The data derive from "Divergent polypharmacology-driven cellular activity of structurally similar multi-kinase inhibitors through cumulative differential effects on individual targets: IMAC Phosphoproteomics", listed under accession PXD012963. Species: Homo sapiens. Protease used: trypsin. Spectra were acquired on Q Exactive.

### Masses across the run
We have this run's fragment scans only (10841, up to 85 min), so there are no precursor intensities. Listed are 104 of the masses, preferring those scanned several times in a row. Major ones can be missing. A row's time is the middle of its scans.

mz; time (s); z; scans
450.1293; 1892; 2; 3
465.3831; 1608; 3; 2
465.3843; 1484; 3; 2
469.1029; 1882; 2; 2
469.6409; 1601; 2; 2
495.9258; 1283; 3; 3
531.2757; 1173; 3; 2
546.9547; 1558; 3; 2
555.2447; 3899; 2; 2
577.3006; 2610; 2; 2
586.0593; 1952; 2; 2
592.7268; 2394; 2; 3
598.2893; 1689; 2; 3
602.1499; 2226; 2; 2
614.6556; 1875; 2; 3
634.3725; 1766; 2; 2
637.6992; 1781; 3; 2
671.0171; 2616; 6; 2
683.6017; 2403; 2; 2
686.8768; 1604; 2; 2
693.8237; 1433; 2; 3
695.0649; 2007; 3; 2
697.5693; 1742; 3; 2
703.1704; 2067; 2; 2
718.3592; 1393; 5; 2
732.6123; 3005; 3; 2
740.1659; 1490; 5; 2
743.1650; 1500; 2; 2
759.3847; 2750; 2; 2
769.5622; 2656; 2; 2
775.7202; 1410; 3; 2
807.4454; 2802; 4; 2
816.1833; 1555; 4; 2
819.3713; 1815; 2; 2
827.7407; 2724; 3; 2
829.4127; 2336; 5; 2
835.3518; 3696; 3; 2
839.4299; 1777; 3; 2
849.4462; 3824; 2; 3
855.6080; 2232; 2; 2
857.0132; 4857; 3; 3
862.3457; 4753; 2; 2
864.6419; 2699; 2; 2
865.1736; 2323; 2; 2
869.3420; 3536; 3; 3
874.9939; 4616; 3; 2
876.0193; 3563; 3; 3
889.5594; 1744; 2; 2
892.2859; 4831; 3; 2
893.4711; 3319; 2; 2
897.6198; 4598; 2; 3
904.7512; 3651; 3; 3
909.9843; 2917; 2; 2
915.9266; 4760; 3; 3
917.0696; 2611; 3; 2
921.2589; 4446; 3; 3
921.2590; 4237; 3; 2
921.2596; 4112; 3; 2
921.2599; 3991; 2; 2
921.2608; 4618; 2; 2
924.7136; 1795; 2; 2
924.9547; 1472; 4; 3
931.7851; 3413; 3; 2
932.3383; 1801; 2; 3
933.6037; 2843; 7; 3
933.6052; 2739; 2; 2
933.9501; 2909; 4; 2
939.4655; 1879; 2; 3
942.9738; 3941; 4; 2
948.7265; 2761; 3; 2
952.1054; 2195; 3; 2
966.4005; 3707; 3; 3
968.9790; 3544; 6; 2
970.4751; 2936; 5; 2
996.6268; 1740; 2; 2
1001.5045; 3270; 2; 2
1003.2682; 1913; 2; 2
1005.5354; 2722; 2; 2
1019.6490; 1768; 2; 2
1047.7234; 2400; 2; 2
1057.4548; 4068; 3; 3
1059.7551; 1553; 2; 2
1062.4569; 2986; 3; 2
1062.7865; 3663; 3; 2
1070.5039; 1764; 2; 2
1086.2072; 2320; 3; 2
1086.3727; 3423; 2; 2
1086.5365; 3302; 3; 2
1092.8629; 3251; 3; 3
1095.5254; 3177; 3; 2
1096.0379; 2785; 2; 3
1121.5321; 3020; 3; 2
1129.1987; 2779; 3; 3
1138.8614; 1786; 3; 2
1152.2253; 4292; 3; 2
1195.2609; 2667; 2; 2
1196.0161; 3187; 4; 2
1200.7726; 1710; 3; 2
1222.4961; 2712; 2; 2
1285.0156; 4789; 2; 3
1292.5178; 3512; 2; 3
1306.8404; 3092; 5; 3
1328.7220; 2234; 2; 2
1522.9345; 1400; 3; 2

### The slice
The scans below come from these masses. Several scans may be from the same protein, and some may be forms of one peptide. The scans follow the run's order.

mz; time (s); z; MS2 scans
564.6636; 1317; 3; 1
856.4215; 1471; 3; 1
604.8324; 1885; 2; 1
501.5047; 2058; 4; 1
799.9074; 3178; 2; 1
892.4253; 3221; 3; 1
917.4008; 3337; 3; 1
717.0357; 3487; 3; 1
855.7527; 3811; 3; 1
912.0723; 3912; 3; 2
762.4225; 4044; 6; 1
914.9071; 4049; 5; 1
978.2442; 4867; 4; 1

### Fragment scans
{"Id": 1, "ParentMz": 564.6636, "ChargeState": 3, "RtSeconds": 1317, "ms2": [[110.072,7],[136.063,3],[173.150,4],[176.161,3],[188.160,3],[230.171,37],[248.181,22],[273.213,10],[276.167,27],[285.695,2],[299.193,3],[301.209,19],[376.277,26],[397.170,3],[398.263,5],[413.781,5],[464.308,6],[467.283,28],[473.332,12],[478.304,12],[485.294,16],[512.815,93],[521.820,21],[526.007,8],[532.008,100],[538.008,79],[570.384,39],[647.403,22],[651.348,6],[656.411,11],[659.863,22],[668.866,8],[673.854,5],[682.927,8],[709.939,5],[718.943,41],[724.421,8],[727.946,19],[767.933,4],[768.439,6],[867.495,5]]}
Matched peaks:
230.171: whole tag
273.213: a1
285.695: y3++
301.209: b1
376.277: y1
398.263: b2
413.781: b4++
473.332: y2
478.304: b5++
512.815: b6-H3PO4++
532.008: p-H3PO4+++
570.384: y3
647.403: y8-H3PO4++
Putative peptide: (tmt)-APAK(tmt)ES(ph)PPK(tmt)
Estimated confidence: 99%
From: Beta/gamma crystallin domain-containing protein 1 (CRYBG1, Q9Y4K1)

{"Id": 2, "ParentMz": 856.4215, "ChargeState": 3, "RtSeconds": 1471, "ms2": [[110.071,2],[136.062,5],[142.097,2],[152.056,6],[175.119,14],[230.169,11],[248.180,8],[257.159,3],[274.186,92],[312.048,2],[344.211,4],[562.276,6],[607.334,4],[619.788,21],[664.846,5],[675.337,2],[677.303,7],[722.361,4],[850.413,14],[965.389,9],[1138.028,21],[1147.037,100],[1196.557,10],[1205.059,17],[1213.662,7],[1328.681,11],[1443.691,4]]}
Matched peaks:
175.119: y1
230.169: whole tag
257.159: y2-NH3
274.186: y2
344.211: b1
562.276: y9++
607.334: b6++
619.788: y10++
664.846: b7++
675.337: y6
677.303: y11++
722.361: b8++
850.413: p-NH3+++
1138.028: b15-H2O++
1147.037: b15++
1213.662: b6
1328.681: b7
Putative peptide: (tmt)-NFSYK(tmt)DDDRYEQASDVR selected as M+1
Estimated confidence: 90%
From: Transcription initiation factor TFIID subunit 4 (TAF4, O00268)

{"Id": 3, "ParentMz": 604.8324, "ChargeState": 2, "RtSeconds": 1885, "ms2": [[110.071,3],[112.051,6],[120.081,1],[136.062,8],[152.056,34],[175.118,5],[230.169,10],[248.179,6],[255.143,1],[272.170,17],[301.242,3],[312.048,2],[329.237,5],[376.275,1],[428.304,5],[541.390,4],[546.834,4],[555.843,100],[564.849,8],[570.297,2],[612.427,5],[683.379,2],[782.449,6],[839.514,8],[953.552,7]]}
Matched peaks:
175.118: y1
230.169: whole tag
255.143: y2-NH3
272.170: y2
301.242: a1
329.237: b1
428.304: b2
541.390: b3
555.843: p-H3PO4++
570.297: y6-H3PO4
612.427: b4
683.379: y7-H3PO4
782.449: y8-H3PO4
839.514: b7-H3PO4
Putative peptide: (tmt)-VVLASAS(ph)PR
Estimated confidence: 90%
Competing matches: (tmt)-VVLAS(ph)ASPR (10%)
Positional isomers that this scan does not fully resolve.
From: Probable bifunctional dTTP/UTP pyrophosphatase/methyltransferase protein (ASMTL, O95671)

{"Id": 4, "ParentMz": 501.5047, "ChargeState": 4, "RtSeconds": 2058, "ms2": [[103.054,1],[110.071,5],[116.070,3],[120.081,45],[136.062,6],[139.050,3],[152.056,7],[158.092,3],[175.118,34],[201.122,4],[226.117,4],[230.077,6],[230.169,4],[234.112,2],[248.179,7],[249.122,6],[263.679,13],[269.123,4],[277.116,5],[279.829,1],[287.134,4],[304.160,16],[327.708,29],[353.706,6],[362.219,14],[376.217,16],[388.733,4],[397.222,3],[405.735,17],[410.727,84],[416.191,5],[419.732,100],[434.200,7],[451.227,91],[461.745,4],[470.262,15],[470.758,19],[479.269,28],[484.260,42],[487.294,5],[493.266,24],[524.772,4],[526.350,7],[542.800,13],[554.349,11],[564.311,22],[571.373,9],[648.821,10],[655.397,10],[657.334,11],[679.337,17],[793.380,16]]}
Matched peaks:
120.081: Imm-F
158.092: y1-NH3
175.118: y1
226.117: y3++
230.169: whole tag
287.134: y2-NH3
304.160: y2
416.191: int GIMN
434.200: y3-NH3
451.227: y3
554.349: b4-CH4SO
564.311: y4
679.337: y5
793.380: y6
Putative peptide: (tmt)-AM(ox)GIMNSFLNDIFER
Estimated confidence: 55%
Competing matches: (tmt)-AMGIM(ox)NSFLNDIFER (30%)
Positional isomers that this scan does not fully resolve.
From: Putative histone H2B type 2-C (H2BC20P, Q6DN03) (or a close relative)

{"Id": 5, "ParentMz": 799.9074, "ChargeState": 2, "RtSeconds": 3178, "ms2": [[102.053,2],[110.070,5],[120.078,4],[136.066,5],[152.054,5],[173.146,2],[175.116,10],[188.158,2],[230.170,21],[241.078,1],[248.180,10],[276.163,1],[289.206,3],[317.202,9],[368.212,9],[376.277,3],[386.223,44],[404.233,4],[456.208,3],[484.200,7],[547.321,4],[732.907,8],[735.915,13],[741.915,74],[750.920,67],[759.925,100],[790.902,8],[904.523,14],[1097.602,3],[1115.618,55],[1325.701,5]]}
Matched peaks:
120.078: Imm-F
175.116: y1
230.170: whole tag
276.163: y2
289.206: a1
317.202: b1
386.223: b2-H3PO4
404.233: y7++
456.208: a2
484.200: b2
547.321: y5
750.920: p-H3PO4++
790.902: p-H2O++
904.523: y8
1097.602: y10-H2O
1115.618: y10
Putative peptide: (tmt)-SS(ph)PNPFITGLTR
Estimated confidence: 99%
From: Synaptojanin-1 (SYNJ1, O43426)

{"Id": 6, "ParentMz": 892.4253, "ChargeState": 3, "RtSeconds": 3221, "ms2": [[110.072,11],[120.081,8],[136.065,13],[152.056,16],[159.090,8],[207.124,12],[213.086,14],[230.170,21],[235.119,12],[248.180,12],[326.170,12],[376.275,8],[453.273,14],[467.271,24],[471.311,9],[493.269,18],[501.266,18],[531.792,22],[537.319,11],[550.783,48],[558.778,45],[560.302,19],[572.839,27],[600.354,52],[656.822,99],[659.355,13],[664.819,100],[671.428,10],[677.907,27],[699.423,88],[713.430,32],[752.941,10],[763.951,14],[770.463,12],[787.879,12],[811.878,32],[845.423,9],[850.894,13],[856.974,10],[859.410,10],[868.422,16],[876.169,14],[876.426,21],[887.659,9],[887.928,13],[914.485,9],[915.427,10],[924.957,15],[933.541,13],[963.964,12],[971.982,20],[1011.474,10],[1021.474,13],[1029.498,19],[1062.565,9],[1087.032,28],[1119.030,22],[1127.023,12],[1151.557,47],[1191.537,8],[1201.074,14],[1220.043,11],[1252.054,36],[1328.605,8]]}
Matched peaks:
159.090: Imm-W
230.170: whole tag
493.269: y9++
550.783: y10++
656.822: y12++
850.894: y15++
963.964: y17++
1021.474: y18++
Putative peptide: (tmt)-PM(ox)C(cam)DLLWSDPDDRGGWGISPR
Estimated confidence: 45%
From: Serine/threonine-protein phosphatase 2A catalytic subunit beta isoform (PPP2CB, P62714) (or a close relative), if the peptide is right

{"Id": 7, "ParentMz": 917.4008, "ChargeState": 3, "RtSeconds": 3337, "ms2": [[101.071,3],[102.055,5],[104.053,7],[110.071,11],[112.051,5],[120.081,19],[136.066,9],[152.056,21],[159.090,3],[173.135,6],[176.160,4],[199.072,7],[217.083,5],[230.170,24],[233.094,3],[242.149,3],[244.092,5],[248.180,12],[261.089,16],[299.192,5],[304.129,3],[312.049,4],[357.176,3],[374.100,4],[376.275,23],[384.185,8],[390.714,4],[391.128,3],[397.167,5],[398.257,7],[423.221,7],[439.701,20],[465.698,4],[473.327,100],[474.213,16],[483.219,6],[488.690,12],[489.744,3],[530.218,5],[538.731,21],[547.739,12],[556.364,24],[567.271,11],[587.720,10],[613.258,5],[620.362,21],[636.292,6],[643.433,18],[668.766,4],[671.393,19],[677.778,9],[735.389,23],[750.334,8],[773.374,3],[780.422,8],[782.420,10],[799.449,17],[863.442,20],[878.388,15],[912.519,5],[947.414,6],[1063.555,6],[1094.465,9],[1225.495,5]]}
Matched peaks:
101.071: Imm-Q
102.055: Imm-E
104.053: Imm-M
120.081: Imm-F
199.072: int SE-H2O
217.083: int SE
230.170: whole tag
233.094: int EM-CO
242.149: int LQ
244.092: int QD
261.089: int EM
357.176: int LQD
376.275: y1
391.128: int QDM(ox)
397.167: b1
398.257: b2-H3PO4
423.221: y5-H2O++
473.327: y2
556.364: y3-CH4SO
567.271: b3
620.362: y3
636.292: b4-H3PO4
671.393: y4-CH4SO
735.389: y4
750.334: b5-H3PO4
799.449: y5-CH4SO
863.442: y5
878.388: b6-H3PO4
1063.555: y7
1094.465: b8-H3PO4
Putative peptide: (tmt)-S(ph)VAS(ph)NQSEMEFSSLQDM(ox)PK(tmt) selected as M+1
Estimated confidence: 99%
From: Cell cycle and apoptosis regulator protein 2 (CCAR2, Q8N163)

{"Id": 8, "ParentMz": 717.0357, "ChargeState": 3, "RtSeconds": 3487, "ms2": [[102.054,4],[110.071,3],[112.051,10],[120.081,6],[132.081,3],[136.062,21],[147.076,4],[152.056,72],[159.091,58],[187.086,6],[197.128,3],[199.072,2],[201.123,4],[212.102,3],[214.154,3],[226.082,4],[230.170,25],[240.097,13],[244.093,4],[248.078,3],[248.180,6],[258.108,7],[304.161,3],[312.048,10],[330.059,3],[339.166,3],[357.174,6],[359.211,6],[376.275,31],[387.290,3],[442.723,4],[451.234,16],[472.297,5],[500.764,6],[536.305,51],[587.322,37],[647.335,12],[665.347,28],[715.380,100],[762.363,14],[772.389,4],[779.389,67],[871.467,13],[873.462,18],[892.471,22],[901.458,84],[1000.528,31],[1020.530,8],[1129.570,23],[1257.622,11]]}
Matched peaks:
102.054: Imm-E
159.091: Imm-W
230.170: whole tag
240.097: int EQ-H2O
244.093: int DQ
258.108: int EQ
357.174: int LDQ
359.211: b1
376.275: y1
472.297: b2
536.305: y2
587.322: b3
647.335: y3-H2O
665.347: y3
715.380: b4
762.363: y4-NH3
779.389: y4
873.462: a5
892.471: y5
901.458: b5
1000.528: b6
1020.530: y6
1129.570: b7
1257.622: b8
Putative peptide: (tmt)-ELDQWVEQLNEC(cam)K(tmt)
Estimated confidence: 99%
From: Serine/threonine-protein phosphatase 2A catalytic subunit beta isoform (PPP2CB, P62714)

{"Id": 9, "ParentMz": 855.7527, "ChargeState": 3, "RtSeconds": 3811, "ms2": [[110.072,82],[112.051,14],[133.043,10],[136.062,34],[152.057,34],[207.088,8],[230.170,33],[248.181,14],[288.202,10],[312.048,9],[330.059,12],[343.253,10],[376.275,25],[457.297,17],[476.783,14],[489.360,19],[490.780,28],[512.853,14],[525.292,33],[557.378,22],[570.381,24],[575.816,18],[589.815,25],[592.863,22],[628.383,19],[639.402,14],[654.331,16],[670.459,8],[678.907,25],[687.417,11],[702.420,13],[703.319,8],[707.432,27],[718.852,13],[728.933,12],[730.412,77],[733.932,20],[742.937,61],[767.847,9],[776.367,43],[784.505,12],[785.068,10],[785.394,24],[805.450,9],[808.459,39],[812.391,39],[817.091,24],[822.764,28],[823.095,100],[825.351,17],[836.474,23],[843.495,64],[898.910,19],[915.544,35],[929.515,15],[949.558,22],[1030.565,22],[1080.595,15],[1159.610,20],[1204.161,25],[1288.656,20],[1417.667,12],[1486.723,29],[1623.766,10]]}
Matched peaks:
110.072: Imm-H
133.043: Imm-C(cam)
230.170: whole tag
288.202: y2
343.253: b1
457.297: b2
490.780: b6++
525.292: b7-H3PO4++
557.378: y5
570.381: b3
589.815: b8-H3PO4++
654.331: b9-H3PO4++
670.459: y6
702.420: a4
703.319: b9++
718.852: b10-H3PO4++
730.412: b4
767.847: b10++
776.367: b11-H3PO4++
784.505: y7
812.391: y14-H3PO4++
822.764: p-H3PO4+++
823.095: p-H3PO4+++ isotope
825.351: b11++
843.495: b5
898.910: b13-H3PO4++
915.544: y8
1030.565: y9
1159.610: y10
1288.656: y11
1486.723: y13-H3PO4
1623.766: y14-H3PO4
Putative peptide: (tmt)-INLC(cam)IHS(ph)EEEDMNLGLVRL selected as M+1
Estimated confidence: 99%
From: Cyclin-F (CCNF, P41002)

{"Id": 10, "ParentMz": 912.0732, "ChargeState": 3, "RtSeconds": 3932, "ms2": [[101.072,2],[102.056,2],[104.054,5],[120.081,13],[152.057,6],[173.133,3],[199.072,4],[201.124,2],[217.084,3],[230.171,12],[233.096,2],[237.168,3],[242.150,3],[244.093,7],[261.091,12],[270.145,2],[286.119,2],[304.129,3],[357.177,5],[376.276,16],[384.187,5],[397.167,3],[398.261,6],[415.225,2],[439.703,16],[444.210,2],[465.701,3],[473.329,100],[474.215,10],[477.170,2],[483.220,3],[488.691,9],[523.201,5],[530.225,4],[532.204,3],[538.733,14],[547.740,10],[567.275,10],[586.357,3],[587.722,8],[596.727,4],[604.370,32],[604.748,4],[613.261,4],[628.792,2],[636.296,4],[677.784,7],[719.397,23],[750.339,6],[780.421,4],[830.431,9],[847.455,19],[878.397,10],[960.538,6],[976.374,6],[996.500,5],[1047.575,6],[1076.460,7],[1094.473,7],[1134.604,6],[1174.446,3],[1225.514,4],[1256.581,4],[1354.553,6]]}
Matched peaks:
101.072: Imm-Q
102.056: Imm-E
104.054: Imm-M
120.081: Imm-F
199.072: int SE-H2O
201.124: int SL
217.084: int SE
230.171: whole tag
233.096: int EM-CO
237.168: y2++
242.150: int LQ
244.093: int QD
261.091: int EM
357.177: int LQD
376.276: y1
397.167: b1
398.261: b2-H3PO4
415.225: y5-H2O++
444.210: int SLQD
473.329: y2
567.275: b3
586.357: y3-H2O
604.370: y3
636.296: b4-H3PO4
719.397: y4
750.339: b5-H3PO4
830.431: y5-NH3
847.455: y5
878.397: b6-H3PO4
960.538: y6
976.374: b6
1047.575: y7
1094.473: b8-H3PO4
1134.604: y8
1174.446: b8-H2O
1225.514: b9-H3PO4
1354.553: b10-H3PO4
Putative peptide: (tmt)-S(ph)VAS(ph)NQSEMEFSSLQDMPK(tmt) selected as M+1
Estimated confidence: 99%
From: Cell cycle and apoptosis regulator protein 2 (CCAR2, Q8N163)

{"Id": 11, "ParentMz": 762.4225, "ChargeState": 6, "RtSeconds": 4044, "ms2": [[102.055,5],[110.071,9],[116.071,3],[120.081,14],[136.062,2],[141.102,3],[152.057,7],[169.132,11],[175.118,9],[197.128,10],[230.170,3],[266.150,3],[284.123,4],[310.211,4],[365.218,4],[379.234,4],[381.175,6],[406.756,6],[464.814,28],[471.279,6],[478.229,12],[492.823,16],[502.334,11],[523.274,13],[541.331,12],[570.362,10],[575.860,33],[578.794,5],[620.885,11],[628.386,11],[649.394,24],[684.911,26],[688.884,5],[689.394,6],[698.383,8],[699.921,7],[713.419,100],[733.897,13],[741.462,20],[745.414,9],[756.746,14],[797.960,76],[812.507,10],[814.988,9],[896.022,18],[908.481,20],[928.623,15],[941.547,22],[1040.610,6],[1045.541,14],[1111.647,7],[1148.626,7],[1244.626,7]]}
Matched peaks:
102.055: Imm-E
120.081: Imm-F
169.132: int PV-CO
175.118: y1
197.128: int PV
230.170: whole tag
266.150: int PAP
284.123: int GEP
310.211: int PVL
365.218: int PAPV
381.175: int PPAD
464.814: b4++
478.229: int PPPAD
492.823: y6++
570.362: b6++
575.860: y8-H3PO4++
620.885: b7++
649.394: b8++
684.911: y10-H3PO4++
698.383: y9++
733.897: y10++
797.960: b11++
814.988: y12-H3PO4++
896.022: b13++
928.623: b4
Putative peptide: (tmt)-K(tmt)ILDPNTGEPAPVLSSPPPADVSTFLAFPS(ph)PEK(tmt)LLR selected as M+1
Estimated confidence: 90%
From: Ran GTPase-activating protein 1 (RANGAP1, P46060)

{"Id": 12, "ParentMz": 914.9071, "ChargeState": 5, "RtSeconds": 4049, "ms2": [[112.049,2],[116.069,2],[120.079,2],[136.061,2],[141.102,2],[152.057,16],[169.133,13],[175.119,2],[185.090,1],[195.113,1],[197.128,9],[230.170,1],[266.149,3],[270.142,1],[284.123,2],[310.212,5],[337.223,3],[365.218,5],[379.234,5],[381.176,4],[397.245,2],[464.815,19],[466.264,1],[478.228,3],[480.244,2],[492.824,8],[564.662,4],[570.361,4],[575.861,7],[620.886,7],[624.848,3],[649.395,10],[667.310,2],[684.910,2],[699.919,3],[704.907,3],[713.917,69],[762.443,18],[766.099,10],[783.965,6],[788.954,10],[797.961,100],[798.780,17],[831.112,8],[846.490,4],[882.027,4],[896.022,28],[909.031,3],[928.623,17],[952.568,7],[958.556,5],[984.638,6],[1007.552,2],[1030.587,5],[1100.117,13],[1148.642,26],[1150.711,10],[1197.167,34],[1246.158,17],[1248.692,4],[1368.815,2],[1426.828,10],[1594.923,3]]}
Matched peaks:
120.079: Imm-F
169.133: int PV-CO
175.119: y1
185.090: int SP
195.113: int PP
197.128: int PV
230.170: whole tag
266.149: int PAP
284.123: int GEP
310.212: int PVL
365.218: int PAPV
381.176: int PPAD
397.245: int PVLS
464.815: b4++
478.228: int PPPAD
480.244: int PPADV
492.824: y6++
570.361: b6++
575.861: y8-H3PO4++
620.886: b7++
624.848: y8++
649.395: b8++
684.910: y10-H3PO4++
704.907: b9-H2O++
713.917: b9++
762.443: b10++
788.954: b11-H2O++
797.961: b11++
831.112: y20+++
846.490: b12++
896.022: b13++
909.031: y14-H3PO4++
928.623: b4
952.568: b14++
958.556: y15-H3PO4++
984.638: y6
1007.552: y15++
1030.587: b16-H2O++
1100.117: y18-H3PO4++
1148.642: y19-H3PO4++
1150.711: y8-H3PO4
1197.167: y20-H3PO4++
1246.158: y20++
1248.692: y8
1368.815: y10-H3PO4
1426.828: b9
1594.923: b11
Putative peptide: (tmt)-K(tmt)ILDPNTGEPAPVLSSPPPADVSTFLAFPS(ph)PEK(tmt)LLR selected as M+2
Estimated confidence: 99%
From: Ran GTPase-activating protein 1 (RANGAP1, P46060)

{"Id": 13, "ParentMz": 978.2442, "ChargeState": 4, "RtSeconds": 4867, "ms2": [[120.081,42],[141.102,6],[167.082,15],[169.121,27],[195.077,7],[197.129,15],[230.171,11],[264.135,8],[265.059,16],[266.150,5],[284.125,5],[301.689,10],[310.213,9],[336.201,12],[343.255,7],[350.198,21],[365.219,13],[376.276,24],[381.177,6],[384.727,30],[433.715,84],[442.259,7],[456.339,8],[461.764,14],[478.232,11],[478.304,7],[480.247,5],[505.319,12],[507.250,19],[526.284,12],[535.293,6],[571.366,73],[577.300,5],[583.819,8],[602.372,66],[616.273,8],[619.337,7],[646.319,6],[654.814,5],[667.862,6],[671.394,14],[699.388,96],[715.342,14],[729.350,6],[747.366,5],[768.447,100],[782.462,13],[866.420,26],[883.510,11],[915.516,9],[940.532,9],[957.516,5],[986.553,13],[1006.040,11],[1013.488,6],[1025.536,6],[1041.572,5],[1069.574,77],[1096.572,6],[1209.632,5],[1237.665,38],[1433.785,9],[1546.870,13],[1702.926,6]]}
Matched peaks:
120.081: Imm-F
197.129: int PV
230.171: whole tag
265.059: int S(ph)P
266.150: int PAP
284.125: int GEP
301.689: y3++
310.213: int PVL
336.201: y4-H3PO4++
343.255: b1
365.219: int PAPV
376.276: y1
381.177: int PPAD
384.727: y5-H3PO4++
433.715: y5++
456.339: b2
478.232: int PPPAD
478.304: int PAPVL
480.247: int PPADV
505.319: y2
507.250: y6++
571.366: b3
577.300: int PPPADV
602.372: y3
671.394: y4-H3PO4
768.447: y5-H3PO4
782.462: b5
866.420: y5
883.510: b6
915.516: y6-H3PO4
940.532: b7
957.516: y16-H3PO4++
986.553: y7-H3PO4
1006.040: y17-H3PO4++
1013.488: y6
1069.574: b8
1237.665: b10
1433.785: b12
1546.870: b13
1702.926: b15-H3PO4
Putative peptide: (tmt)-ILDPNTGEPAPVLSS(ph)PPPADVSTFLAFPS(ph)PEK(tmt) selected as M+1
Estimated confidence: 80%
Competing matches: (tmt)-ILDPNTGEPAPVLS(ph)SPPPADVSTFLAFPS(ph)PEK(tmt) selected as M+1 (15%)
Positional isomers that this scan does not fully resolve.
From: Ran GTPase-activating protein 1 (RANGAP1, P46060)

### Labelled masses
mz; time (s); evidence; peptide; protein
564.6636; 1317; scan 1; (tmt)-APAK(tmt)ES(ph)PPK(tmt); CRYBG1
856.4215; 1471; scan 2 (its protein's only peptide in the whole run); (tmt)-NFSYK(tmt)DDDRYEQASDVR selected as M+1; TAF4 (rests on one peptide)
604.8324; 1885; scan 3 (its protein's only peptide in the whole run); (tmt)-VVLASAS(ph)PR (site uncertain); ASMTL (rests on one peptide)
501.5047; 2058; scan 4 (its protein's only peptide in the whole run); (tmt)-AM(ox)GIMNSFLNDIFER (site uncertain); H2BC20P (or a close relative) (rests on one peptide)
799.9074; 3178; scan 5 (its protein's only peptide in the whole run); (tmt)-SS(ph)PNPFITGLTR; SYNJ1 (rests on one peptide)
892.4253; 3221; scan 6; (tmt)-PM(ox)C(cam)DLLWSDPDDRGGWGISPR (only a guess); PPP2CB (or a close relative), if the peptide is right
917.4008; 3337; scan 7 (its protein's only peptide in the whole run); (tmt)-S(ph)VAS(ph)NQSEMEFSSLQDM(ox)PK(tmt) selected as M+1; CCAR2 (rests on one peptide)
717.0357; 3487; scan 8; (tmt)-ELDQWVEQLNEC(cam)K(tmt); PPP2CB
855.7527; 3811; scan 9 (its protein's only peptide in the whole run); (tmt)-INLC(cam)IHS(ph)EEEDMNLGLVRL selected as M+1; CCNF (rests on one peptide)
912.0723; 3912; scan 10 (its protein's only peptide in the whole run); (tmt)-S(ph)VAS(ph)NQSEMEFSSLQDMPK(tmt) selected as M+1; CCAR2 (rests on one peptide)
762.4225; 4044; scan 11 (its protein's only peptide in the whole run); (tmt)-K(tmt)ILDPNTGEPAPVLSSPPPADVSTFLAFPS(ph)PEK(tmt)LLR selected as M+1; RANGAP1 (rests on one peptide)
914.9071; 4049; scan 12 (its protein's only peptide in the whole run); (tmt)-K(tmt)ILDPNTGEPAPVLSSPPPADVSTFLAFPS(ph)PEK(tmt)LLR selected as M+2; RANGAP1 (rests on one peptide)
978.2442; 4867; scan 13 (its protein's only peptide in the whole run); (tmt)-ILDPNTGEPAPVLSS(ph)PPPADVSTFLAFPS(ph)PEK(tmt) selected as M+1 (site uncertain); RANGAP1 (rests on one peptide)

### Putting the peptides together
- Scans 11, 12 and 13: 2 peptides of Ran GTPase-activating protein 1 (RANGAP1, P46060). These scans cover residues 413-448 of its 587 residues.